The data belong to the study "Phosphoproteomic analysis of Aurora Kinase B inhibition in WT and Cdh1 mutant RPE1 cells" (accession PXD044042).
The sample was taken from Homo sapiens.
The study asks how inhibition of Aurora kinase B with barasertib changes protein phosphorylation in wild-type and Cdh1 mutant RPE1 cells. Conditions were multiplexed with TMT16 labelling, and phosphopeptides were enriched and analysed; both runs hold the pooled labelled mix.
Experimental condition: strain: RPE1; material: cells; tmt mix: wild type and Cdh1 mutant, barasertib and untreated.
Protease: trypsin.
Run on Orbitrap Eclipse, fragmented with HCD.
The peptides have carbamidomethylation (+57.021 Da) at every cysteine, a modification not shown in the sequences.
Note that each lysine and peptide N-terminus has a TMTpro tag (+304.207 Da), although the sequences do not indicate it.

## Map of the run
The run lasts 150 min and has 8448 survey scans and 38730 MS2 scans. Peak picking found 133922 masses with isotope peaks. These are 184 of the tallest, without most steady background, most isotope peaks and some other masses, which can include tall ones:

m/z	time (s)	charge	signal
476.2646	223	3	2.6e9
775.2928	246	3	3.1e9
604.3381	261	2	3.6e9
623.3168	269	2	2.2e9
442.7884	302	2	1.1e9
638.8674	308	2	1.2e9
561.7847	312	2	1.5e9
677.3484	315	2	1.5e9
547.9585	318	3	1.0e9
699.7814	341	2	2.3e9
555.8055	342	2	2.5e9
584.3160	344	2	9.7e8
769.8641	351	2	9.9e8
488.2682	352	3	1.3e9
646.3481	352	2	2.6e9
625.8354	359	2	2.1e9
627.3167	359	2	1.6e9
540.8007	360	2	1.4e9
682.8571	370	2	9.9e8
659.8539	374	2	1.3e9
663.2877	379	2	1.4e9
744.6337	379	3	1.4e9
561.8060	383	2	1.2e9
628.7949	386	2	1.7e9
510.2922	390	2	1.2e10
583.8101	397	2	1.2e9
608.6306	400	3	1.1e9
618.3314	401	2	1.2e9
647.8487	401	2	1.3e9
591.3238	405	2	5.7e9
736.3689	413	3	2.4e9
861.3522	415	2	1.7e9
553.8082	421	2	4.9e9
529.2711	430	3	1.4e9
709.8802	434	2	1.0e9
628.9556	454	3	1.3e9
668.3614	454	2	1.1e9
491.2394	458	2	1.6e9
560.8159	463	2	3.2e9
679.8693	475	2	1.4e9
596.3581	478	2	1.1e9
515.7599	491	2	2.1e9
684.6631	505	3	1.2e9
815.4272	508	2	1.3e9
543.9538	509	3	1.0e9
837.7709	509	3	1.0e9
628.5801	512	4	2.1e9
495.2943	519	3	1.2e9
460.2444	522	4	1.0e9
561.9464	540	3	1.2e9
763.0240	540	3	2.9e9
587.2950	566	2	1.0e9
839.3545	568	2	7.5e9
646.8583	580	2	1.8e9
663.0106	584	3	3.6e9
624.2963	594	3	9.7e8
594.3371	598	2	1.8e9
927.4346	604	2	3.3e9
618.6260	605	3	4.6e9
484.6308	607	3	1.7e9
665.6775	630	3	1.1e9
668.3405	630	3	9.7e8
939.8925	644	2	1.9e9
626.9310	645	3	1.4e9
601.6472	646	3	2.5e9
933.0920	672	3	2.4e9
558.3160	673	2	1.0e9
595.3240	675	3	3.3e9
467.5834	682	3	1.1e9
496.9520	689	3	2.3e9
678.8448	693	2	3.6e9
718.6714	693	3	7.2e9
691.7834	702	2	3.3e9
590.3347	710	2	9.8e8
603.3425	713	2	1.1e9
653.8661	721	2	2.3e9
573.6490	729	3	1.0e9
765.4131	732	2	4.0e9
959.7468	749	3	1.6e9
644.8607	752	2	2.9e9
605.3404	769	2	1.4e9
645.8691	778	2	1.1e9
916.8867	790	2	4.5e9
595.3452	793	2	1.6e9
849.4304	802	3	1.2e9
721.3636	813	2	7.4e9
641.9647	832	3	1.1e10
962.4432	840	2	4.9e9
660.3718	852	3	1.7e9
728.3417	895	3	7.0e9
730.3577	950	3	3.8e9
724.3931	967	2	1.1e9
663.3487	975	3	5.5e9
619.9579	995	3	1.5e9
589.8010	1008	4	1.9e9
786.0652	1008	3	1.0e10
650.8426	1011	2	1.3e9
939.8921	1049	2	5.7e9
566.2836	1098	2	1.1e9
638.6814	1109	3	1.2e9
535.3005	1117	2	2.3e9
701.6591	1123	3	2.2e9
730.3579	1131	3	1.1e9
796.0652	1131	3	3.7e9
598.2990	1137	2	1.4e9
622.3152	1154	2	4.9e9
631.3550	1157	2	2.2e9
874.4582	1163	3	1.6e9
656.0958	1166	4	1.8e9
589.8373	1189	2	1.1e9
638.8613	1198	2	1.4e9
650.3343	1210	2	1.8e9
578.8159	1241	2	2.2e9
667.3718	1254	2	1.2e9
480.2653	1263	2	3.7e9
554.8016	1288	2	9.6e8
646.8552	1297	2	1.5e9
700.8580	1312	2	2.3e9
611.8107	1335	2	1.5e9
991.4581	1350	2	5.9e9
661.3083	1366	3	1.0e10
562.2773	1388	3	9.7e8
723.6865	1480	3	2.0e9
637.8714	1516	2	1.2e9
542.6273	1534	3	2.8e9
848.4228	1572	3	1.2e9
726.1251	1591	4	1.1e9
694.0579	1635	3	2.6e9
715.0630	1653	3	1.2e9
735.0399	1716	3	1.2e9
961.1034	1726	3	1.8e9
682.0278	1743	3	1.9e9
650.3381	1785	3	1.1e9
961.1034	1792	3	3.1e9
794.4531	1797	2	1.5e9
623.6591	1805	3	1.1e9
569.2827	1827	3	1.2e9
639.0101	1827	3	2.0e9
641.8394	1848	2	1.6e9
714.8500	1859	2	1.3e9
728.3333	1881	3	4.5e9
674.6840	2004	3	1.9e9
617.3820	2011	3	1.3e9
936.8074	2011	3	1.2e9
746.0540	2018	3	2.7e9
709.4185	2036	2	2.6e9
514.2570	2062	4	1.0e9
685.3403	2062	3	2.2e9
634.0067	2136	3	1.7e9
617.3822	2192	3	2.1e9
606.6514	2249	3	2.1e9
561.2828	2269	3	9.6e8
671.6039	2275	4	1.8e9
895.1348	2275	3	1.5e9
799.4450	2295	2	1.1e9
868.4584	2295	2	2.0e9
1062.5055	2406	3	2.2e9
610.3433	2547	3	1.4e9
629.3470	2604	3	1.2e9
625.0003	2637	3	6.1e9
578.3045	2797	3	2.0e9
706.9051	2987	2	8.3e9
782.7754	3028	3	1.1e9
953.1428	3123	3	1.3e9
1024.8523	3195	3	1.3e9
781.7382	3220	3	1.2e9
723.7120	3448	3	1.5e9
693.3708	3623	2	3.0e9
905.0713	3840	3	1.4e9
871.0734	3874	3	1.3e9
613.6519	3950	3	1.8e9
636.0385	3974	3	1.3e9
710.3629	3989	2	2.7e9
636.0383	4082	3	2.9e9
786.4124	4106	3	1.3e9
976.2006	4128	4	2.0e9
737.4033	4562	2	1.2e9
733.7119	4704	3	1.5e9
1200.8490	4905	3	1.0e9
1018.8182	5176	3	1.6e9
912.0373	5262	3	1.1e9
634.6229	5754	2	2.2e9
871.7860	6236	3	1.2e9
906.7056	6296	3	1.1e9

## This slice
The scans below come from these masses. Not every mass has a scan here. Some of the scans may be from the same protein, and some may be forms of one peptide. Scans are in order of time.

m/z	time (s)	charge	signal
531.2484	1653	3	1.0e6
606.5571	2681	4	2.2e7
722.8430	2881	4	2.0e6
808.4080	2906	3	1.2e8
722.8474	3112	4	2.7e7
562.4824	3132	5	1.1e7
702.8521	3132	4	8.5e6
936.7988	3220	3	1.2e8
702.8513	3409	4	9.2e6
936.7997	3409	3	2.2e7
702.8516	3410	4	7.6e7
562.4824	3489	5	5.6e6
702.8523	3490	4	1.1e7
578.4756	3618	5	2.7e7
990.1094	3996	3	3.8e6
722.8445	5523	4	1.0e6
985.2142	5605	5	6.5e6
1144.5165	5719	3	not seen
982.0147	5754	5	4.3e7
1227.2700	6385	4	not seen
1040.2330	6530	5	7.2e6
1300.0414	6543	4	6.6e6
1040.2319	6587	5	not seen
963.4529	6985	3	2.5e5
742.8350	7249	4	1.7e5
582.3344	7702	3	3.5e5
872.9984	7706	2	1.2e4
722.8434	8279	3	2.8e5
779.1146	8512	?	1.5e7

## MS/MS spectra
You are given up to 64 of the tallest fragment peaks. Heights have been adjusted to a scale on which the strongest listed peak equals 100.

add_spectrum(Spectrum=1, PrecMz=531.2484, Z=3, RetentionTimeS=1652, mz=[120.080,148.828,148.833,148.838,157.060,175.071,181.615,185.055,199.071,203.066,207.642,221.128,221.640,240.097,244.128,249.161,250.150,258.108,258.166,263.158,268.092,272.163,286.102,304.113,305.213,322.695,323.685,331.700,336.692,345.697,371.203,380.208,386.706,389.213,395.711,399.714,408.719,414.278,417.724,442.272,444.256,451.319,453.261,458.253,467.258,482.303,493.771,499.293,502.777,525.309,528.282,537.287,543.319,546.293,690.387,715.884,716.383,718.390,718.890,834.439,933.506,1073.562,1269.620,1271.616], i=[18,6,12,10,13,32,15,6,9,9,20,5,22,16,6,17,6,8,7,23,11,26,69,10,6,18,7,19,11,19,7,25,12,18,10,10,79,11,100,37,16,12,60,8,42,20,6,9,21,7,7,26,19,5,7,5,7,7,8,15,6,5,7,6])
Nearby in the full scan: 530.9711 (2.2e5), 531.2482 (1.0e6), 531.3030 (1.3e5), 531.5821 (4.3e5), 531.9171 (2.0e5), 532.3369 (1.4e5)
Peptide matches:
#1 HTFSGVASVES(+79.97)S (confidence 0.45)
#2 HTFSGVASVESS(+79.97) (confidence 0.30)
#3 HTFSGVAS(+79.97)VESS (confidence 0.25)
The fragments leave the site open.
From: Alpha-2-HS-glycoprotein (AHSG, P12763, Bos taurus), a common contaminant
Fragment annotation under the best match:
immonium F 120.080
y2-H3PO4 175.071
b1(2+) 221.640
int. SGV 244.128
b2-H2O(2+) 263.158
b2(2+) 272.163
y3-H3PO4 304.113
cleaved tag 305.213
b3-H2O(2+) 336.692
b3(2+) 345.697
b4-H2O(2+) 380.208
b4(2+) 389.213
b5-H2O(2+) 408.719
a1 414.278
b5(2+) 417.724
b1 442.272
b6-H2O(2+) 458.253
b6(2+) 467.258
b7-H2O(2+) 493.771
b7(2+) 502.777
b2-H2O 525.309
b8-H2O(2+) 537.287
b2 543.319
b8(2+) 546.293
b3 690.387
b5 834.439
b6 933.506
b8-H2O 1073.562

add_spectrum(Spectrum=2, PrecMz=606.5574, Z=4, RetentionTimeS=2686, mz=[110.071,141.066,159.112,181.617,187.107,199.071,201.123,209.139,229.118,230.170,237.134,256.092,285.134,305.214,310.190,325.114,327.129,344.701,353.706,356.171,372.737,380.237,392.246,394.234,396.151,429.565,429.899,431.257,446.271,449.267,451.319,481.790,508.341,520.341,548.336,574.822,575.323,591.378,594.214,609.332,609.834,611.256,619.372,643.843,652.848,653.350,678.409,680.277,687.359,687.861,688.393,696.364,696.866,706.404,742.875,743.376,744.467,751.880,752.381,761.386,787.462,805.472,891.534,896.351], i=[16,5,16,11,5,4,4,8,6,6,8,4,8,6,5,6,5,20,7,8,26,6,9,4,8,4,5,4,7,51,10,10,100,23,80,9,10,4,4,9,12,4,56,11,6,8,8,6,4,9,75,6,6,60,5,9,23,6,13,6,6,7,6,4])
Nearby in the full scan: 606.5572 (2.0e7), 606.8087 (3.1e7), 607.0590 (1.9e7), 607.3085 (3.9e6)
Peptide matches:
#1 SGVASVESSS(+79.97)GEAFHVGK (confidence 0.85)
#2 SGVASVESS(+79.97)SGEAFHVGK (confidence 0.10)
The fragments leave the site open.
From: Alpha-2-HS-glycoprotein (AHSG, P12763, Bos taurus), a common contaminant
Fragment annotation under the best match:
immonium H 110.071
int. SV-CO 159.112
int. SV 187.107
int. VE-CO 201.123
int. HV-CO 209.139
int. VE 229.118
int. HV 237.134
int. FH 285.134
cleaved tag 305.214
int. AFH 356.171
y4(2+) 372.737
b1 392.246
b2-H2O 431.257
y5(2+) 446.271
b2 449.267
y1 451.319
y6(2+) 481.790
y2 508.341
a3 520.341
b3 548.336
y8(2+) 574.822
y8(2+)+i 575.323
a4 591.378
y9-H3PO4(2+) 609.332
y9-H3PO4(2+)+i 609.834
b4 619.372
y10-H3PO4(2+) 652.848
y10-H3PO4(2+)+i 653.350
a5 678.409
b5-H2O 688.393
y11-H3PO4(2+) 696.364
y11-H3PO4(2+)+i 696.866
b5 706.404
y4 744.467
b6-H2O 787.462
b6 805.472
y5 891.534

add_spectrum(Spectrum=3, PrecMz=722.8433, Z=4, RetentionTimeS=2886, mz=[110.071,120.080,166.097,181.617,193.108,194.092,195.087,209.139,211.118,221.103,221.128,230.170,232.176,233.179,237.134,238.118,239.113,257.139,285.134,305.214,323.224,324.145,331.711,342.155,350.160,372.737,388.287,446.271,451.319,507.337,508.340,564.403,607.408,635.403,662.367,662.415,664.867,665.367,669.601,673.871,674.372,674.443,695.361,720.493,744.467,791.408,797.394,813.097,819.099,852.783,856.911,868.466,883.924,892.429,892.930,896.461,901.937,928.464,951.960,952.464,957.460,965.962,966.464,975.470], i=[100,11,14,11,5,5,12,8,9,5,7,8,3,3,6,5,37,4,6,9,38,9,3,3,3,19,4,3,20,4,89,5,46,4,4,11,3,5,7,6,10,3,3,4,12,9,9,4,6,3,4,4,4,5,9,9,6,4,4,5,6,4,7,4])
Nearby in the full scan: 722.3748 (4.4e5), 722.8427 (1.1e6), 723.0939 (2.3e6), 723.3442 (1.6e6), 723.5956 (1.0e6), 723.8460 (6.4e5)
Peptide matches:
#1 HTFS(+79.97)GVAS(+79.97)VESSSGEAFHVGK (confidence 0.10)
#2 HTFS(+79.97)GVASVES(+79.97)SSGEAFHVGK (confidence 0.05)
#3 HT(+79.97)FS(+79.97)GVASVESSSGEAFHVGK (confidence 0.05)
#4 HT(+79.97)FSGVAS(+79.97)VESSSGEAFHVGK (confidence 0.05)
The fragments leave the site open.
From: Alpha-2-HS-glycoprotein (AHSG, P12763, Bos taurus), a common contaminant, if the peptide is right
Fragment annotation under the best match:
immonium H 110.071
immonium F 120.080
int. HV-CO 209.139
int. HV 237.134
int. FH-CO 257.139
int. FH 285.134
cleaved tag 305.214
y4(2+) 372.737
y5(2+) 446.271
y1 451.319
y2 508.340
y3 607.408
y4 744.467

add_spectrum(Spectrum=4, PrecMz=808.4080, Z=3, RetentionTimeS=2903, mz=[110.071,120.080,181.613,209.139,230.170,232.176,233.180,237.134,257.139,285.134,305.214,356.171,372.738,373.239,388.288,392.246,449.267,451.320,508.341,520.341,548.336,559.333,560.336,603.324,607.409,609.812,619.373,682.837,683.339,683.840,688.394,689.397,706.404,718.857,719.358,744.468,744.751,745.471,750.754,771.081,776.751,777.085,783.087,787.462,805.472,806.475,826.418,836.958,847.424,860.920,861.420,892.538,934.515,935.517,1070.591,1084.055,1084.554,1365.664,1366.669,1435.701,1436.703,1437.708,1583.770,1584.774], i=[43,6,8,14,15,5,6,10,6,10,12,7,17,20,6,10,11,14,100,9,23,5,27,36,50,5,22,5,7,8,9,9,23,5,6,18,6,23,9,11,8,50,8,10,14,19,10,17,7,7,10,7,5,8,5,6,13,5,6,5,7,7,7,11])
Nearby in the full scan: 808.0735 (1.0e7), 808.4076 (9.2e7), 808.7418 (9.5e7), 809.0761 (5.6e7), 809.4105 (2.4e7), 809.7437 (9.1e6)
Peptide matches:
#1 SGVASVES(+79.97)SSGEAFHVGK (confidence 0.45)
#2 SGVASVESS(+79.97)SGEAFHVGK (confidence 0.30)
#3 SGVASVESSS(+79.97)GEAFHVGK (confidence 0.25)
The fragments leave the site open.
From: Alpha-2-HS-glycoprotein (AHSG, P12763, Bos taurus), a common contaminant
Fragment annotation under the best match:
immonium H 110.071
immonium F 120.080
int. HV-CO 209.139
int. HV 237.134
int. FH-CO 257.139
int. FH 285.134
cleaved tag 305.214
int. AFH 356.171
y4(2+) 372.738
b1 392.246
b2 449.267
y1 451.320
y2 508.341
a3 520.341
b3 548.336
y3 607.409
b4 619.373
b5-H2O 688.394
b5 706.404
y4 744.468
b6-H2O 787.462
b6 805.472
b7 934.515

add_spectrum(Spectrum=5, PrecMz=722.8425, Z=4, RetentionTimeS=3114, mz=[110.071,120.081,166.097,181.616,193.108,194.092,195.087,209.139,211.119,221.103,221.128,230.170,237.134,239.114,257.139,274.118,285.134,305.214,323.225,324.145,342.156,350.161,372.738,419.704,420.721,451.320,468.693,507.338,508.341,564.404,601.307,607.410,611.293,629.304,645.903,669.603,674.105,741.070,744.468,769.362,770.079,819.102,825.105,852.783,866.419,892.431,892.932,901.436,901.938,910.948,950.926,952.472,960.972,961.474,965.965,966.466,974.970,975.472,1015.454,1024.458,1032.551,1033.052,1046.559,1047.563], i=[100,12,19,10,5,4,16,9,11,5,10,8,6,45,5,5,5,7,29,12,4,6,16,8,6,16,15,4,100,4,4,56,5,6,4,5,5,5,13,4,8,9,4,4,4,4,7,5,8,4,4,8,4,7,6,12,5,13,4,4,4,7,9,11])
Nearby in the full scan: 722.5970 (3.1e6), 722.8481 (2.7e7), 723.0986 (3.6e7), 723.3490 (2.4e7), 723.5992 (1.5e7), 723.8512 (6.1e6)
Peptide matches: no peptide assigned

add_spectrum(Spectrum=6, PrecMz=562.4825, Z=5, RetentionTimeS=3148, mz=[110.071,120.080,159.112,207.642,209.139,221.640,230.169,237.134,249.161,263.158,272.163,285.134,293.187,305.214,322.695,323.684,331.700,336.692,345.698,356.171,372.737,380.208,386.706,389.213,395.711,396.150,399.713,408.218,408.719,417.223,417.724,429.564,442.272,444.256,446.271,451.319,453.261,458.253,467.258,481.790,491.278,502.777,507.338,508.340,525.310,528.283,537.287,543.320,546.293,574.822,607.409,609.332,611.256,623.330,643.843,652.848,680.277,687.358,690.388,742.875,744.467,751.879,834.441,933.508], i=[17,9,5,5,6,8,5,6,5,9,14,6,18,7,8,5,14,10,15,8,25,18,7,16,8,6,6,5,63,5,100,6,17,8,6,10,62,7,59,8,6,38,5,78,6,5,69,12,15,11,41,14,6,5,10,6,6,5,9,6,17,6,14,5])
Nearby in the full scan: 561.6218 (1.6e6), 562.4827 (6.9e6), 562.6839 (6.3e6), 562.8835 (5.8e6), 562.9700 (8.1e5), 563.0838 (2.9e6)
Against scan 2, the neutral mass is about 385.18 Da heavier. Recurring here: scan 2's y1, y2, y4, y4(2+), y5(2+), y6(2+) and y8(2+). Moved by the same mass: that scan's b2 to 834.441 (b5 here), b3 to 933.508 (b6 here).
Peptide matches:
#1 HTFSGVASVESSS(+79.97)GEAFHVGK (confidence 0.85)
#2 HTFSGVASVESS(+79.97)SGEAFHVGK (confidence 0.10)
The fragments leave the site open.
From: Alpha-2-HS-glycoprotein (AHSG, P12763, Bos taurus), a common contaminant
Fragment annotation under the best match:
immonium H 110.071
immonium F 120.080
int. HV-CO 209.139
b1(2+) 221.640
int. HV 237.134
b2-H2O(2+) 263.158
b2(2+) 272.163
int. FH 285.134
cleaved tag 305.214
b3-H2O(2+) 336.692
b3(2+) 345.698
int. AFH 356.171
y4(2+) 372.737
b4-H2O(2+) 380.208
b4(2+) 389.213
b5-H2O(2+) 408.719
b5(2+) 417.724
b1 442.272
y5(2+) 446.271
y1 451.319
b6-H2O(2+) 458.253
b6(2+) 467.258
y6(2+) 481.790
b7(2+) 502.777
y2 508.340
b2-H2O 525.310
b8-H2O(2+) 537.287
b2 543.320
b8(2+) 546.293
y8(2+) 574.822
y3 607.409
y9-H3PO4(2+) 609.332
y10-H3PO4(2+) 652.848
b3 690.388
y4 744.467
b5 834.441
b6 933.508

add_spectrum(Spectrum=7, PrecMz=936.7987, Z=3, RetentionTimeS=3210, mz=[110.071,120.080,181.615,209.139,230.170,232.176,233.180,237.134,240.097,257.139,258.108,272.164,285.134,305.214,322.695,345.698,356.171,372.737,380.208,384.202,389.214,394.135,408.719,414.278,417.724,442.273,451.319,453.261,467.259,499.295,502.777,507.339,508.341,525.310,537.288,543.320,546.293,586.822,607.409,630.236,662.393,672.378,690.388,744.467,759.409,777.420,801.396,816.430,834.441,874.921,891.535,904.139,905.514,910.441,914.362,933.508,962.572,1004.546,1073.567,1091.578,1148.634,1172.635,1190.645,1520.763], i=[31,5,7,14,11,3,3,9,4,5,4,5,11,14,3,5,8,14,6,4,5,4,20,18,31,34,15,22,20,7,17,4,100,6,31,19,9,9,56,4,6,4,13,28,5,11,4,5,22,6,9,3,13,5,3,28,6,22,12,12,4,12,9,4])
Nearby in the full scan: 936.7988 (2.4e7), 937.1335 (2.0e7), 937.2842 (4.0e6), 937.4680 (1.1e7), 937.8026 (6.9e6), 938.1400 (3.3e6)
Peptide matches:
#1 HTFSGVASVES(+79.97)SSGEAFHVGK (confidence 0.40)
#2 HTFSGVASVESSS(+79.97)GEAFHVGK (confidence 0.30)
#3 HTFSGVASVESS(+79.97)SGEAFHVGK (confidence 0.25)
The fragments leave the site open.
From: Alpha-2-HS-glycoprotein (AHSG, P12763, Bos taurus), a common contaminant
Fragment annotation under the best match:
immonium H 110.071
immonium F 120.080
int. HV-CO 209.139
int. HV 237.134
int. GEA-H2O 240.097
int. FH-CO 257.139
int. GEA 258.108
b2(2+) 272.164
int. FH 285.134
cleaved tag 305.214
b3(2+) 345.698
int. AFH 356.171
y4(2+) 372.737
b4-H2O(2+) 380.208
int. FHV 384.202
b4(2+) 389.214
b5-H2O(2+) 408.719
a1 414.278
b5(2+) 417.724
b1 442.273
y1 451.319
b6(2+) 467.259
b7(2+) 502.777
y2 508.341
b2-H2O 525.310
b8-H2O(2+) 537.288
b2 543.320
b8(2+) 546.293
b9-H2O(2+) 586.822
y3 607.409
a3 662.393
b3-H2O 672.378
b3 690.388
y4 744.467
b4-H2O 759.409
b4 777.420
b5-H2O 816.430
b5 834.441
b15-H3PO4(2+) 874.921
y5 891.535
prec-H3PO4(3+) 904.139
a6 905.514
b16-H3PO4(2+) 910.441
b6 933.508
y6 962.572
b7 1004.546
b8-H2O 1073.567
b8 1091.578
y8 1148.634
b9-H2O 1172.635
b9 1190.645
y12-H3PO4 1520.763

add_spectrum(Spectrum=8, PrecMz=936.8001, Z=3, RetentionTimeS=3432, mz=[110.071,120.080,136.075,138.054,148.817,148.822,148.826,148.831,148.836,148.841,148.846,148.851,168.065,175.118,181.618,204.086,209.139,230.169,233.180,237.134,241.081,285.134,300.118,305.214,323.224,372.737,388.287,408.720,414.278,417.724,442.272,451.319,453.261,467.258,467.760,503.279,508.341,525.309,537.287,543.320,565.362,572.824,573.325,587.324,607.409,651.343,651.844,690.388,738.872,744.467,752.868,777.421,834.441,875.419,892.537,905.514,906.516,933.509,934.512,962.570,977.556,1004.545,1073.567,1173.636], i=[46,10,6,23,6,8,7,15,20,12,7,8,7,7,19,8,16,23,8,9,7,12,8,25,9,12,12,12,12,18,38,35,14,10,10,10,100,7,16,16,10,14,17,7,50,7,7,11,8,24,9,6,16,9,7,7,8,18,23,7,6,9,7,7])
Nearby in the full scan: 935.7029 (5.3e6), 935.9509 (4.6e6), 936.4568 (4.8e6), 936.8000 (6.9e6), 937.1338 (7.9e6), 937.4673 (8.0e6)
The same neutral mass as scan 6, in a different charge state, but 5 min later. A modification may sit on another residue here, which would move the fragments between the two sites. The peaks in common include scan 6's b5(2+), b6, b6(2+), y1, y2, y3, y4 and y4(2+).
Peptide matches:
#1 HTFSGVAS(+79.97)VESSSGEAFHVGK (confidence 0.98)
From: Alpha-2-HS-glycoprotein (AHSG, P12763, Bos taurus), a common contaminant
Fragment annotation:
immonium H 110.071
immonium F 120.080
int. HV-CO 209.139
int. HV 237.134
int. FH 285.134
cleaved tag 305.214
y4(2+) 372.737
b5-H2O(2+) 408.720
a1 414.278
b5(2+) 417.724
b1 442.272
y1 451.319
b6(2+) 467.258
b6(2+)+i 467.760
y2 508.341
b2-H2O 525.309
b8-H3PO4(2+) 537.287
b2 543.320
y3 607.409
b10-H3PO4(2+) 651.343
b10-H3PO4(2+)+i 651.844
b3 690.388
y4 744.467
b4 777.421
b5 834.441
a6 905.514
b6 933.509
y6 962.570
b7 1004.545
b8-H3PO4 1073.567

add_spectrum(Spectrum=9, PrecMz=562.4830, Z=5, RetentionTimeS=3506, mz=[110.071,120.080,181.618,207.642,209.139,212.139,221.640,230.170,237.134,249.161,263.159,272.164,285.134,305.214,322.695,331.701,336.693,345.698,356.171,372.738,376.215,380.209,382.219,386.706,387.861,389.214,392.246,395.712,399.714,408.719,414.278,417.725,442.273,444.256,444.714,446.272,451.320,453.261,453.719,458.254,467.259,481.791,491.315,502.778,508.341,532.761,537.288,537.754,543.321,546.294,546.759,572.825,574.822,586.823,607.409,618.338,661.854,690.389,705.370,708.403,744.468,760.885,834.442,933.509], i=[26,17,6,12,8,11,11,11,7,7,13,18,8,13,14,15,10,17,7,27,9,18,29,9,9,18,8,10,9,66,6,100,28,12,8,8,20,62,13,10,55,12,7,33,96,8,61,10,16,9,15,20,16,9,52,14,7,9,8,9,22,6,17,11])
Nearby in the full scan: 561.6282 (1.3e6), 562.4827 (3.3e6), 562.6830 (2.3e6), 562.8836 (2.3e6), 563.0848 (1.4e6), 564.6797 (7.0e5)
Same neutral mass as scan 8, at another charge. The peaks in common include that scan's b5(2+), b6, b6(2+), y1, y2, y3, y4 and y4(2+).
Peptide matches:
#1 HTFSGVAS(+79.97)VESSSGEAFHVGK (confidence 0.95)
From: Alpha-2-HS-glycoprotein (AHSG, P12763, Bos taurus), a common contaminant
Fragment annotation:
immonium H 110.071
immonium F 120.080
int. HV-CO 209.139
b1(2+) 221.640
int. HV 237.134
b2-H2O(2+) 263.159
b2(2+) 272.164
int. FH 285.134
cleaved tag 305.214
b3-H2O(2+) 336.693
b3(2+) 345.698
int. AFH 356.171
y4(2+) 372.738
b4-H2O(2+) 380.209
b4(2+) 389.214
b5-H2O(2+) 408.719
a1 414.278
b5(2+) 417.725
b1 442.273
y5(2+) 446.272
y1 451.320
b6-H2O(2+) 458.254
b6(2+) 467.259
y6(2+) 481.791
y2-NH3 491.315
b7(2+) 502.778
y2 508.341
b8-H3PO4(2+) 537.288
b2 543.321
y8(2+) 574.822
b9-H3PO4(2+) 586.823
y3 607.409
y9(2+) 618.338
y10(2+) 661.854
b3 690.389
y11(2+) 705.370
y4 744.468
y12-H2O(2+) 760.885
b5 834.442
b6 933.509

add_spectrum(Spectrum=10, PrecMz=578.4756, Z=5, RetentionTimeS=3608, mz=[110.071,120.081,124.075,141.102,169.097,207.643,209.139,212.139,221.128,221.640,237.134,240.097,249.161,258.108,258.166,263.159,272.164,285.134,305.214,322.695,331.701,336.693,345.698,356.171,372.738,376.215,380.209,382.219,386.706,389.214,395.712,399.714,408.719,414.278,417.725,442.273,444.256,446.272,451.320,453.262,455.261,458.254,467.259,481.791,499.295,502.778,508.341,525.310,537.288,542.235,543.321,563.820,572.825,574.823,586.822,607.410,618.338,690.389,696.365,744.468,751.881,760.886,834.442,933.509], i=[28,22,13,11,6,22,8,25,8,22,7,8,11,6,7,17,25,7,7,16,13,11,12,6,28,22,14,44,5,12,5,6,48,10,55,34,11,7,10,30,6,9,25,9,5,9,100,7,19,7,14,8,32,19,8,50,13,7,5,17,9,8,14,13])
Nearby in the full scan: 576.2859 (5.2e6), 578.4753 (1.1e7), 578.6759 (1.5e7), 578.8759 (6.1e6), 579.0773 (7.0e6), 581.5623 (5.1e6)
Peptide matches:
#1 HTFSGVAS(+79.97)VESS(+79.97)SGEAFHVGK (confidence 0.50)
#2 HTFSGVAS(+79.97)VES(+79.97)SSGEAFHVGK (confidence 0.45)
#3 HTFSGVAS(+79.97)VESSS(+79.97)GEAFHVGK (confidence 0.05)
The fragments leave the site open.
From: Alpha-2-HS-glycoprotein (AHSG, P12763, Bos taurus), a common contaminant
Fragment annotation under the best match:
immonium H 110.071
immonium F 120.081
int. HV-CO 209.139
b1(2+) 221.640
int. HV 237.134
int. GEA-H2O 240.097
int. GEA 258.108
b2-H2O(2+) 263.159
b2(2+) 272.164
int. FH 285.134
cleaved tag 305.214
b3-H2O(2+) 336.693
b3(2+) 345.698
int. AFH 356.171
y4(2+) 372.738
b4-H2O(2+) 380.209
b4(2+) 389.214
b5-H2O(2+) 408.719
a1 414.278
b5(2+) 417.725
b1 442.273
y5(2+) 446.272
y1 451.320
b6-H2O(2+) 458.254
b6(2+) 467.259
y6(2+) 481.791
b7(2+) 502.778
y2 508.341
b2-H2O 525.310
b8-H3PO4(2+) 537.288
b2 543.321
y8(2+) 574.823
b9-H3PO4(2+) 586.822
y3 607.410
y9(2+) 618.338
b3 690.389
y11-H3PO4(2+) 696.365
y4 744.468
y12-H3PO4(2+) 760.886
b5 834.442
b6 933.509

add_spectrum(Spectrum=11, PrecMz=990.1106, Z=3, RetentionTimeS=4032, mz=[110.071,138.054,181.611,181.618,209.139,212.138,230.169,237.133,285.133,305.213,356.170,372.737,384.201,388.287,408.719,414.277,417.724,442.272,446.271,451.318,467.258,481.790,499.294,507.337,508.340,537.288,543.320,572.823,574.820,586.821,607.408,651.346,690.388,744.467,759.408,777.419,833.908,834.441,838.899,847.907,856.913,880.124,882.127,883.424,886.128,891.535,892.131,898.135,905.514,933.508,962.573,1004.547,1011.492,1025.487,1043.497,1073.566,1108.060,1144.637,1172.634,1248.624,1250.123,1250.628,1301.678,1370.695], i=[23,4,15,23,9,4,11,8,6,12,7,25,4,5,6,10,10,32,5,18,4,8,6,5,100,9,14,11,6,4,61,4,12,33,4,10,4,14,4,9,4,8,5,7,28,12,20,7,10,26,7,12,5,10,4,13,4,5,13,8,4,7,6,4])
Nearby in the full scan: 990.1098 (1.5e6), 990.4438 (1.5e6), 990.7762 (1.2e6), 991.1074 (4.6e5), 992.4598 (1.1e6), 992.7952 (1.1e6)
Peptide matches:
#1 HTFSGVAS(+79.97)VES(+79.97)SS(+79.97)GEAFHVGK (confidence 0.35)
#2 HTFSGVAS(+79.97)VESS(+79.97)S(+79.97)GEAFHVGK (confidence 0.35)
#3 HTFSGVAS(+79.97)VES(+79.97)S(+79.97)SGEAFHVGK (confidence 0.30)
The fragments leave the site open.
From: Alpha-2-HS-glycoprotein (AHSG, P12763, Bos taurus), a common contaminant
Fragment annotation under the best match:
immonium H 110.071
int. HV-CO 209.139
int. HV 237.133
int. FH 285.133
cleaved tag 305.213
int. AFH 356.170
y4(2+) 372.737
int. FHV 384.201
b5-H2O(2+) 408.719
a1 414.277
b5(2+) 417.724
b1 442.272
y5(2+) 446.271
y1 451.318
b6(2+) 467.258
y6(2+) 481.790
y2 508.340
b8-H3PO4(2+) 537.288
b2 543.320
y8(2+) 574.820
b9-H3PO4(2+) 586.821
y3 607.408
b10-H3PO4(2+) 651.346
b3 690.388
y4 744.467
b4-H2O 759.408
b4 777.419
b5 834.441
y5 891.535
a6 905.514
b6 933.508
y6 962.573
b7 1004.547
b8-H3PO4 1073.566
b9-H3PO4 1172.634
b10-H3PO4 1301.678

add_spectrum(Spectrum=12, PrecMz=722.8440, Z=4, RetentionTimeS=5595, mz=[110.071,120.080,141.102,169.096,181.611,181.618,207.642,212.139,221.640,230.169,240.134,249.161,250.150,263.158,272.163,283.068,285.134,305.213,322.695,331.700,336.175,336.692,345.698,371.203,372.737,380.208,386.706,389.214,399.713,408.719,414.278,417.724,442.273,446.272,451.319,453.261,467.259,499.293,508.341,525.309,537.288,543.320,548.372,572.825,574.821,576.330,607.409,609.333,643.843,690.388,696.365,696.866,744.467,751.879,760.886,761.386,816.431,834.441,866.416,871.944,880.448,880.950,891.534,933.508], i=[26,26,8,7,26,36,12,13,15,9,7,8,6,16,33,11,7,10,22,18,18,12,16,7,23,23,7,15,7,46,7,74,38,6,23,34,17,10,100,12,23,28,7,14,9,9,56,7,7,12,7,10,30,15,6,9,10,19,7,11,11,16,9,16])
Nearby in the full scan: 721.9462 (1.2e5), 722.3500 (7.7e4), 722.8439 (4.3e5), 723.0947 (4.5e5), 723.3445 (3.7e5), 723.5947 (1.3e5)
Compared with scan 9, the neutral mass is about 79.97 Da heavier. Shared peaks include that scan's b6(2+), y1, y2, y3, y4, y4(2+), y5(2+) and y8(2+).
Peptide matches:
#1 HTFSGVAS(+79.97)VESSS(+79.97)GEAFHVGK (confidence 0.70)
#2 HTFSGVAS(+79.97)VES(+79.97)SSGEAFHVGK (confidence 0.15)
#3 HTFSGVAS(+79.97)VESS(+79.97)SGEAFHVGK (confidence 0.15)
The fragments leave the site open.
From: Alpha-2-HS-glycoprotein (AHSG, P12763, Bos taurus), a common contaminant
Fragment annotation under the best match:
immonium H 110.071
immonium F 120.080
b1(2+) 221.640
b2-H2O(2+) 263.158
b2(2+) 272.163
int. FH 285.134
cleaved tag 305.213
b3-H2O(2+) 336.692
b3(2+) 345.698
y4(2+) 372.737
b4-H2O(2+) 380.208
b4(2+) 389.214
b5-H2O(2+) 408.719
a1 414.278
b5(2+) 417.724
b1 442.273
y5(2+) 446.272
y1 451.319
b6(2+) 467.259
y2 508.341
b2-H2O 525.309
b8-H3PO4(2+) 537.288
b2 543.320
y8(2+) 574.821
y3 607.409
y9-H3PO4(2+) 609.333
b3 690.388
y11-H3PO4(2+) 696.365
y11-H3PO4(2+)+i 696.866
y4 744.467
y12-H3PO4(2+) 760.886
y12-H3PO4(2+)+i 761.386
b5-H2O 816.431
b5 834.441
y5 891.534
b6 933.508

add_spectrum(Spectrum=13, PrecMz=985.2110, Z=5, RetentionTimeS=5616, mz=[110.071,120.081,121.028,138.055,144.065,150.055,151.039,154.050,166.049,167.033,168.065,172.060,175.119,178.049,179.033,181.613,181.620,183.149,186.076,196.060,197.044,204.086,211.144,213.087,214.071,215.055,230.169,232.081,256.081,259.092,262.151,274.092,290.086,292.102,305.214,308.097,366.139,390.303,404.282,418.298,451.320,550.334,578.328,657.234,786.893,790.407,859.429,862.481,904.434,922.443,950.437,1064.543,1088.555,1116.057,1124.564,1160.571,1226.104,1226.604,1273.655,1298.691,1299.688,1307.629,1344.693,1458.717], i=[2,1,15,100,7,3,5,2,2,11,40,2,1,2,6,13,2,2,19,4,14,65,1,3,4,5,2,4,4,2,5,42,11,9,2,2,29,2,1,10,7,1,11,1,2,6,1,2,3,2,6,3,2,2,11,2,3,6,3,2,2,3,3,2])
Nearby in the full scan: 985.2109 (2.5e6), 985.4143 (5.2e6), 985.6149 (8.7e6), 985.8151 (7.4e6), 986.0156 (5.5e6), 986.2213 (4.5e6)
Peptide matches:
#1 LCPDCPLLAPLN(+2876.99)DSR (confidence 0.90)
From: Alpha-2-HS-glycoprotein (AHSG, P12763, Bos taurus), a common contaminant
Fragment annotation:
ox HexNAc fragment 138.055
ox HexNAc fragment 144.065
ox HexNAc-2H2O 168.065
y1 175.119
int. PL-CO 183.149
ox HexNAc-H2O 186.076
ox HexNAc 204.086
int. PL 211.144
int. PD 213.087
y2 262.151
ox NeuAc-H2O 274.092
ox NeuGc-H2O 290.086
ox NeuAc 292.102
cleaved tag 305.214
ox NeuGc 308.097
ox HexHexNAc 366.139
a1 390.303
b1 418.298
a2 550.334
b2 578.328
ox HexHexNAcNeuAc 657.234
b4 790.407
a5 922.443
b5 950.437
Y1(2+) 1124.564
b7 1160.571
Y2(2+) 1226.104
Y2(2+)+i 1226.604
b8 1273.655
b9 1344.693

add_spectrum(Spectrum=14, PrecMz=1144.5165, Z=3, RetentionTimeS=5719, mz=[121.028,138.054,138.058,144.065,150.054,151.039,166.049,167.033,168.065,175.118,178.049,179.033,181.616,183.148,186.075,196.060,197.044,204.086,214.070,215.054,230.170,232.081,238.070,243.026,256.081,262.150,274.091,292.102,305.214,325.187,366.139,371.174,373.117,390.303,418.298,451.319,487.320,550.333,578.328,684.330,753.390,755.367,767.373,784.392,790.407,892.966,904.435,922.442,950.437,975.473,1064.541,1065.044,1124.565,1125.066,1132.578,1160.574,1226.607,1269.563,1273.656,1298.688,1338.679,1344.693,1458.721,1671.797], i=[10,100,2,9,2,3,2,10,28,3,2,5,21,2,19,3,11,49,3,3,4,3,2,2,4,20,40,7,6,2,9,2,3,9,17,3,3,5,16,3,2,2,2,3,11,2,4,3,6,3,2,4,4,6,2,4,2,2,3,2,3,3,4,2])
Peptide matches: none found

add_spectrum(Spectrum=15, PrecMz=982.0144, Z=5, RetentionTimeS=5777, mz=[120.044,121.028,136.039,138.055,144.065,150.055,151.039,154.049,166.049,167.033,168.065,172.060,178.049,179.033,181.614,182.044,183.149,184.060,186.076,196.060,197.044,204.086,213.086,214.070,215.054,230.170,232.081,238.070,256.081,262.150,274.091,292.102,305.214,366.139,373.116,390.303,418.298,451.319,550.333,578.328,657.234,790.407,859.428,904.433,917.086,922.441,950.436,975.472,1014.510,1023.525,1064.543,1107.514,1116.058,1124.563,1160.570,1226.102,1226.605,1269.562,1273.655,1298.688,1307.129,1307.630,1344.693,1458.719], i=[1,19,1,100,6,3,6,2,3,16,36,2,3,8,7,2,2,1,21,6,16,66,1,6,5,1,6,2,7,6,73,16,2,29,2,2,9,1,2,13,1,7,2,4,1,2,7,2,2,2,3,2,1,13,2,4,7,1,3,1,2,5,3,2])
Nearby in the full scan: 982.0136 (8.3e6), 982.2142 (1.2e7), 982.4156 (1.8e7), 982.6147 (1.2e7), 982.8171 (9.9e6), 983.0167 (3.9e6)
Peptide matches:
#1 LCPDCPLLAPLN(+2861.00)DSR (confidence 0.90)
From: Alpha-2-HS-glycoprotein (AHSG, P12763, Bos taurus), a common contaminant
Fragment annotation:
ox HexNAc fragment 138.055
ox HexNAc fragment 144.065
ox HexNAc-2H2O 168.065
ox HexNAc-H2O 186.076
ox HexNAc 204.086
int. PD 213.086
y2 262.150
ox NeuAc-H2O 274.091
ox NeuAc 292.102
cleaved tag 305.214
ox HexHexNAc 366.139
int. CPD 373.116
a1 390.303
b1 418.298
a2 550.333
b2 578.328
ox HexHexNAcNeuAc 657.234
b4 790.407
a5 922.441
b5 950.436
Y1(2+) 1124.563
b7 1160.570
Y2(2+) 1226.102
Y2(2+)+i 1226.605
b8 1273.655
Y3(2+) 1307.129
Y3(2+)+i 1307.630
b9 1344.693

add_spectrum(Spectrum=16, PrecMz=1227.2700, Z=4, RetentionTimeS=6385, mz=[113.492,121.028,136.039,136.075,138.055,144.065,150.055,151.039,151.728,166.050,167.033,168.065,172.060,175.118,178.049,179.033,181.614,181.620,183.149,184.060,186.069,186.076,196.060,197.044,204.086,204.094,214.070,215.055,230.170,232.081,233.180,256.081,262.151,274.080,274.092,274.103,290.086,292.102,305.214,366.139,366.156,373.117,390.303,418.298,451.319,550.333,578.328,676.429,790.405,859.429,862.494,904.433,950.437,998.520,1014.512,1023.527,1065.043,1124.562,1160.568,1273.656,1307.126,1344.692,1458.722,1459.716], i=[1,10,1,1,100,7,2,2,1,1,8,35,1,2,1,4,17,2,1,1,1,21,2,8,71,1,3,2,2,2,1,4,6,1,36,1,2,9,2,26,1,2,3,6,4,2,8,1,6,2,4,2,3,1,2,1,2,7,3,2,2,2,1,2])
Peptide matches:
#1 LCPDCPLLAPLN(+2861.00)DSR (confidence 0.90)
From: Alpha-2-HS-glycoprotein (AHSG, P12763, Bos taurus), a common contaminant
Fragment annotation:
ox HexNAc fragment 138.055
ox HexNAc fragment 144.065
ox HexNAc-2H2O 168.065
y1 175.118
ox HexNAc-H2O 186.076
ox HexNAc 204.086
y2 262.151
ox NeuAc-H2O 274.092
ox NeuAc 292.102
cleaved tag 305.214
ox HexHexNAc 366.139
int. CPD 373.117
a1 390.303
b1 418.298
a2 550.333
b2 578.328
b4 790.405
b5 950.437
Y1(2+) 1124.562
b7 1160.568
b8 1273.656
Y3(2+) 1307.126
b9 1344.692

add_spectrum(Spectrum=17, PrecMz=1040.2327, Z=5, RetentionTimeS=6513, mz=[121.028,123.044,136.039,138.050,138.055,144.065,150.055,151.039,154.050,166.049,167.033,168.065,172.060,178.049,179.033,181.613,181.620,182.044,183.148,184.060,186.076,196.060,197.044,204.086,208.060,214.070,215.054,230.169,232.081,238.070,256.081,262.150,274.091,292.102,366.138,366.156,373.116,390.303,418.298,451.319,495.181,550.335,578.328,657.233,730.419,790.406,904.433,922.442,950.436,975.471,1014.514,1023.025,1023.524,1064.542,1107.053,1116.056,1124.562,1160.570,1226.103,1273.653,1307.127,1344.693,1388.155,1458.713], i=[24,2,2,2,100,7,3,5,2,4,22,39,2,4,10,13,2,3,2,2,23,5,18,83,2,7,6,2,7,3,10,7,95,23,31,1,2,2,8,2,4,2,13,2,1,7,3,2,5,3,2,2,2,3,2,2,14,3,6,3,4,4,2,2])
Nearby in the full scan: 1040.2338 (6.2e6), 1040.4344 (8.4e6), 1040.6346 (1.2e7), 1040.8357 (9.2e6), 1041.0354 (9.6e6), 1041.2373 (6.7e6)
Peptide matches:
#1 LCPDCPLLAPLN(+3152.10)DSR (confidence 0.90)
From: Alpha-2-HS-glycoprotein (AHSG, P12763, Bos taurus), a common contaminant
Fragment annotation:
ox HexNAc fragment 138.055
ox HexNAc fragment 144.065
ox HexNAc-2H2O 168.065
ox HexNAc-H2O 186.076
ox HexNAc 204.086
y2 262.150
ox NeuAc-H2O 274.091
ox NeuAc 292.102
ox HexHexNAc 366.138
int. CPD 373.116
a1 390.303
b1 418.298
a2 550.335
b2 578.328
ox HexHexNAcNeuAc 657.233
b4 790.406
a5 922.442
b5 950.436
Y0(2+) 1023.025
Y0(2+)+i 1023.524
Y1(2+) 1124.562
b7 1160.570
Y2(2+) 1226.103
b8 1273.653
Y3(2+) 1307.127
b9 1344.693
Y4(2+) 1388.155

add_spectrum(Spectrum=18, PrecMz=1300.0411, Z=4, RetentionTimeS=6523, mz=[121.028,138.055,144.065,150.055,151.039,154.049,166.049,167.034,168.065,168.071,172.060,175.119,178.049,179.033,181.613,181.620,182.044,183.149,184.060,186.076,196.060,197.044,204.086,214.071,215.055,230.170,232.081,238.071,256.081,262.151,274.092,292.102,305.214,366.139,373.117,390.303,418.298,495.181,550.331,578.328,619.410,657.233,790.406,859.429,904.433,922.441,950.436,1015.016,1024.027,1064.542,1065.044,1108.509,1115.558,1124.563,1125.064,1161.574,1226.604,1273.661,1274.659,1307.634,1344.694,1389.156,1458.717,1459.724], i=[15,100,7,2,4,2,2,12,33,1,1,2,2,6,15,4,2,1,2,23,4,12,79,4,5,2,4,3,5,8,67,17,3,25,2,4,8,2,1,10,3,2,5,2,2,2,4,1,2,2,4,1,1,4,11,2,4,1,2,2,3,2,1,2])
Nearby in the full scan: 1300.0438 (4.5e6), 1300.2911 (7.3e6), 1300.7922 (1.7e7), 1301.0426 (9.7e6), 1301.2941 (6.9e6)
Peptide matches: unknown

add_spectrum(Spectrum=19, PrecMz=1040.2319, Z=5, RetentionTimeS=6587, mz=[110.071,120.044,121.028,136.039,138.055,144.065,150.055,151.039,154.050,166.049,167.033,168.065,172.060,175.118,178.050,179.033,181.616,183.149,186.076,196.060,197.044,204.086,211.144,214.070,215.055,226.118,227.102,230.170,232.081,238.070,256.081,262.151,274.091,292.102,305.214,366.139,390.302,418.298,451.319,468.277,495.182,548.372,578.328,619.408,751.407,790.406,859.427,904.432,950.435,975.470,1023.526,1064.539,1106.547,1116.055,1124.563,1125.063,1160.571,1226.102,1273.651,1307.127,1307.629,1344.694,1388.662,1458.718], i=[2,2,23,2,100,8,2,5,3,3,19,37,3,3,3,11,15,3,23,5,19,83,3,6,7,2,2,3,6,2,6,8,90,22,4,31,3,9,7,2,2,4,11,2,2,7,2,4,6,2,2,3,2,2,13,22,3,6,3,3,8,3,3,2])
Peptide matches:
#1 LCPDCPLLAPLN(+3152.10)DSR (confidence 0.90)
From: Alpha-2-HS-glycoprotein (AHSG, P12763, Bos taurus), a common contaminant
Fragment annotation:
ox HexNAc fragment 138.055
ox HexNAc fragment 144.065
ox HexNAc-2H2O 168.065
y1 175.118
int. PL-CO 183.149
ox HexNAc-H2O 186.076
ox HexNAc 204.086
int. PL 211.144
y2 262.151
ox NeuAc-H2O 274.091
ox NeuAc 292.102
cleaved tag 305.214
ox HexHexNAc 366.139
a1 390.302
b1 418.298
b2 578.328
b4 790.406
b5 950.435
Y1(2+) 1124.563
Y1(2+)+i 1125.063
b7 1160.571
Y2(2+) 1226.102
b8 1273.651
Y3(2+) 1307.127
Y3(2+)+i 1307.629
b9 1344.694

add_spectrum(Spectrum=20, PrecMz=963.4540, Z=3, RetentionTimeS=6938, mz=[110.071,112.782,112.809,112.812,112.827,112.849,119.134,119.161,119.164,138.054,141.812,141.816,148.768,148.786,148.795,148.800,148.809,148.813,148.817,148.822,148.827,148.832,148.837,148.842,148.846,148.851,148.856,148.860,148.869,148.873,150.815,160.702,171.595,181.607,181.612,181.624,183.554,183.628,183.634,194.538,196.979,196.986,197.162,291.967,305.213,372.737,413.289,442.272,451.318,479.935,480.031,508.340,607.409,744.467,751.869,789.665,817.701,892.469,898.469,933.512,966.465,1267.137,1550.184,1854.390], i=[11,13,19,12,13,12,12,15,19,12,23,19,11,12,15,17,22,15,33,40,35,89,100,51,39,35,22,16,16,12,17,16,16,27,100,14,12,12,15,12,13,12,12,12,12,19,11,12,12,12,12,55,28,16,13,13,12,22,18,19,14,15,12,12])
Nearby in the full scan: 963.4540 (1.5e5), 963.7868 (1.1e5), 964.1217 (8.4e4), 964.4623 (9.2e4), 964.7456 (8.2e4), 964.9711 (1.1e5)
Peptide matches:
#1 HTFSGVAS(+79.97)VES(+79.97)SSGEAFHVGK (confidence 0.15)
#2 HTFSGVAS(+79.97)VESS(+79.97)SGEAFHVGK (confidence 0.15)
#3 HTFSGVAS(+79.97)VESSS(+79.97)GEAFHVGK (confidence 0.10)
#4 HT(+79.97)FS(+79.97)GVASVESSSGEAFHVGK (confidence 0.10)
The fragments leave the site open.
From: Alpha-2-HS-glycoprotein (AHSG, P12763, Bos taurus), a common contaminant, if the peptide is right
Fragment annotation under the best match:
immonium H 110.071
cleaved tag 305.213
y4(2+) 372.737
b1 442.272
y1 451.318
y2 508.340
y3 607.409
y4 744.467
b6 933.512

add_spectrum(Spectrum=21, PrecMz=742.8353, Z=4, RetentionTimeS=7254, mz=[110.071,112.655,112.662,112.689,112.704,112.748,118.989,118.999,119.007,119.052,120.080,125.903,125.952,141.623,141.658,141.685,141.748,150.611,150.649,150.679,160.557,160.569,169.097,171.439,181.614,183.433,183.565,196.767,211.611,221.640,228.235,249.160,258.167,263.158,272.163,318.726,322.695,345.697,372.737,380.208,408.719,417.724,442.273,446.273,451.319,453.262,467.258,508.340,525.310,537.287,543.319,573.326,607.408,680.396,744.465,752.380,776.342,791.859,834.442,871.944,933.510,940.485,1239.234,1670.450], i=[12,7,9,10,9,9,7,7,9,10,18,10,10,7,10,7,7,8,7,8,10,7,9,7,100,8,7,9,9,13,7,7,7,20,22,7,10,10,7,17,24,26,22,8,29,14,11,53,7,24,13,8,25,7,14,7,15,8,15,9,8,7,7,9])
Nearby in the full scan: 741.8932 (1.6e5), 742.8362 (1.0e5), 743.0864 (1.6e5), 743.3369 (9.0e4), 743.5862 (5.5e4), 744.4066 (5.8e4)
Peptide matches:
#1 HTFSGVAS(+79.97)VES(+79.97)S(+79.97)SGEAFHVGK (confidence 0.40)
#2 HTFSGVAS(+79.97)VES(+79.97)SS(+79.97)GEAFHVGK (confidence 0.30)
#3 HTFSGVAS(+79.97)VESS(+79.97)S(+79.97)GEAFHVGK (confidence 0.25)
The fragments leave the site open.
From: Alpha-2-HS-glycoprotein (AHSG, P12763, Bos taurus), a common contaminant
Fragment annotation under the best match:
immonium H 110.071
immonium F 120.080
b1(2+) 221.640
b2-H2O(2+) 263.158
b2(2+) 272.163
b3(2+) 345.697
y4(2+) 372.737
b4-H2O(2+) 380.208
b5-H2O(2+) 408.719
b5(2+) 417.724
b1 442.273
y5(2+) 446.273
y1 451.319
b6(2+) 467.258
y2 508.340
b2-H2O 525.310
b8-H3PO4(2+) 537.287
b2 543.319
y3 607.408
y4 744.465
b5 834.442
b6 933.510

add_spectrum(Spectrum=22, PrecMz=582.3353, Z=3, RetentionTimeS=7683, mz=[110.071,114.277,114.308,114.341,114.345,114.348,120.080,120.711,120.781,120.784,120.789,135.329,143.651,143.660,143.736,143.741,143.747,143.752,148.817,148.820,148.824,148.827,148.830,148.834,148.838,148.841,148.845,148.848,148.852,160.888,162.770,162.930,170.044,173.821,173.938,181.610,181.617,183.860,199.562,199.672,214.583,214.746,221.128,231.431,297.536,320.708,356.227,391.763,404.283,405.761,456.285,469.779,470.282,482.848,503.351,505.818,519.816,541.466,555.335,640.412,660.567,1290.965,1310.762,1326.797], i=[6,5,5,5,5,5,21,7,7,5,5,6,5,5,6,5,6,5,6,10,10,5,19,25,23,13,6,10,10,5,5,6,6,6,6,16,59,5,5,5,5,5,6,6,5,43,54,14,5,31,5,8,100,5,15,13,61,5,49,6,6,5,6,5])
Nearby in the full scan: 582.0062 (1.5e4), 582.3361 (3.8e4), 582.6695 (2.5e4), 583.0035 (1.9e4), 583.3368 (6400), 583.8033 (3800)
Peptide matches:
#1 VVHAVEVALATFNA (confidence 0.99)
From: Alpha-2-HS-glycoprotein (AHSG, P12763, Bos taurus), a common contaminant
Fragment annotation:
immonium H 110.071
immonium F 120.080
b3(2+) 320.708
b4(2+) 356.227
b1 404.283
b5(2+) 405.761
b6(2+) 470.282
b2 503.351
b7(2+) 519.816
b8(2+) 555.335
b3 640.412

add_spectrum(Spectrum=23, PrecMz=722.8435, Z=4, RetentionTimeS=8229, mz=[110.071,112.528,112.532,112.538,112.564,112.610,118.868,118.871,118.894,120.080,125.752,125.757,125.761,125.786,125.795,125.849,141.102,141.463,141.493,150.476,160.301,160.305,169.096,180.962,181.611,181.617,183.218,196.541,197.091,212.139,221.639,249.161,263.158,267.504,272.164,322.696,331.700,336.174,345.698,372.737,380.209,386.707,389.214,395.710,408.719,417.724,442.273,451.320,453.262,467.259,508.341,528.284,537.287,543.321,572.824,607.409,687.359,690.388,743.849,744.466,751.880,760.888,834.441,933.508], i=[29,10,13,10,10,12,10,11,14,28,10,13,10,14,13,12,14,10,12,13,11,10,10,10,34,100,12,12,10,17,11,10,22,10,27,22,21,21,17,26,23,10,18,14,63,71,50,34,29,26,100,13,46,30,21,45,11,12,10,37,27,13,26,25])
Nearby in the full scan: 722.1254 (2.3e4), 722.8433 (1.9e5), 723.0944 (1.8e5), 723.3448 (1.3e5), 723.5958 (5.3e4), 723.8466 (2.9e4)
Peptide matches:
#1 HTFSGVAS(+79.97)VESS(+79.97)SGEAFHVGK (confidence 0.45)
#2 HTFSGVAS(+79.97)VESSS(+79.97)GEAFHVGK (confidence 0.40)
#3 HTFSGVAS(+79.97)VES(+79.97)SSGEAFHVGK (confidence 0.15)
The fragments leave the site open.
From: Alpha-2-HS-glycoprotein (AHSG, P12763, Bos taurus), a common contaminant
Fragment annotation under the best match:
immonium H 110.071
immonium F 120.080
b1(2+) 221.639
b2-H2O(2+) 263.158
b2(2+) 272.164
b3(2+) 345.698
y4(2+) 372.737
b4-H2O(2+) 380.209
b4(2+) 389.214
b5-H2O(2+) 408.719
b5(2+) 417.724
b1 442.273
y1 451.320
b6(2+) 467.259
y2 508.341
b8-H3PO4(2+) 537.287
b2 543.321
y3 607.409
b3 690.388
b11(2+) 743.849
y4 744.466
y12-H3PO4(2+) 760.888
b5 834.441
b6 933.508

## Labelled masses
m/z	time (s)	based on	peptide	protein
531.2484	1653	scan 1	HTFSGVASVES(+79.97)S (site uncertain)	AHSG of Bos taurus, a contaminant
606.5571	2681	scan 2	SGVASVESSS(+79.97)GEAFHVGK (site uncertain)	AHSG of Bos taurus, a contaminant
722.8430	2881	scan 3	HTFS(+79.97)GVAS(+79.97)VESSSGEAFHVGK (only a guess)	AHSG of Bos taurus, a contaminant, if the peptide is right
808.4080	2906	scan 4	SGVASVES(+79.97)SSGEAFHVGK (site uncertain)	AHSG of Bos taurus, a contaminant
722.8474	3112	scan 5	unknown	-
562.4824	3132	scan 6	HTFSGVASVESSS(+79.97)GEAFHVGK (site uncertain)	AHSG of Bos taurus, a contaminant
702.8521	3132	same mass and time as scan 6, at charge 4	HTFSGVASVESSS(+79.97)GEAFHVGK (site uncertain)	AHSG of Bos taurus, a contaminant
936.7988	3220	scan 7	HTFSGVASVES(+79.97)SSGEAFHVGK (site uncertain)	AHSG of Bos taurus, a contaminant
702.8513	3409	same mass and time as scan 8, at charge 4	HTFSGVAS(+79.97)VESSSGEAFHVGK	AHSG of Bos taurus, a contaminant
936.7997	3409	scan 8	HTFSGVAS(+79.97)VESSSGEAFHVGK	AHSG of Bos taurus, a contaminant
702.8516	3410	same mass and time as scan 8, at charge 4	HTFSGVAS(+79.97)VESSSGEAFHVGK	AHSG of Bos taurus, a contaminant
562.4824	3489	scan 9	HTFSGVAS(+79.97)VESSSGEAFHVGK	AHSG of Bos taurus, a contaminant
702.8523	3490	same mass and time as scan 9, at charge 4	HTFSGVAS(+79.97)VESSSGEAFHVGK	AHSG of Bos taurus, a contaminant
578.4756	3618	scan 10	HTFSGVAS(+79.97)VESS(+79.97)SGEAFHVGK (site uncertain)	AHSG of Bos taurus, a contaminant
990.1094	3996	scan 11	HTFSGVAS(+79.97)VES(+79.97)SS(+79.97)GEAFHVGK (site uncertain)	AHSG of Bos taurus, a contaminant
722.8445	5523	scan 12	HTFSGVAS(+79.97)VESSS(+79.97)GEAFHVGK (site uncertain)	AHSG of Bos taurus, a contaminant
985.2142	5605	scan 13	LCPDCPLLAPLN(+2876.99)DSR	AHSG of Bos taurus, a contaminant
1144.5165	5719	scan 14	unknown	-
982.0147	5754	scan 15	LCPDCPLLAPLN(+2861.00)DSR	AHSG of Bos taurus, a contaminant
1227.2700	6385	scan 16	LCPDCPLLAPLN(+2861.00)DSR	AHSG of Bos taurus, a contaminant
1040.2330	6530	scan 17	LCPDCPLLAPLN(+3152.10)DSR	AHSG of Bos taurus, a contaminant
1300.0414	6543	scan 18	unknown	-
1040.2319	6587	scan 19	LCPDCPLLAPLN(+3152.10)DSR	AHSG of Bos taurus, a contaminant
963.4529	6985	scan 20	HTFSGVAS(+79.97)VES(+79.97)SSGEAFHVGK (only a guess)	AHSG of Bos taurus, a contaminant, if the peptide is right
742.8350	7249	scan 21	HTFSGVAS(+79.97)VES(+79.97)S(+79.97)SGEAFHVGK (site uncertain)	AHSG of Bos taurus, a contaminant
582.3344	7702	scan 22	VVHAVEVALATFNA	AHSG of Bos taurus, a contaminant
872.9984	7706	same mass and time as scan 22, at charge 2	VVHAVEVALATFNA	AHSG of Bos taurus, a contaminant
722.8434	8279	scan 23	HTFSGVAS(+79.97)VESS(+79.97)SGEAFHVGK (site uncertain)	AHSG of Bos taurus, a contaminant
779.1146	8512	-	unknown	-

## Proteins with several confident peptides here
- Scans 1, 2, 4, 6, 7, 8, 9, 10, 11, 12, 13, 15, 16, 17, 19, 21, 22 and 23: 5 peptides of Alpha-2-HS-glycoprotein (AHSG, P12763, Bos taurus), a common contaminant. These scans cover residues 145-173 and 313-333 of its 359 residues. Scans 3 and 20 may belong here too.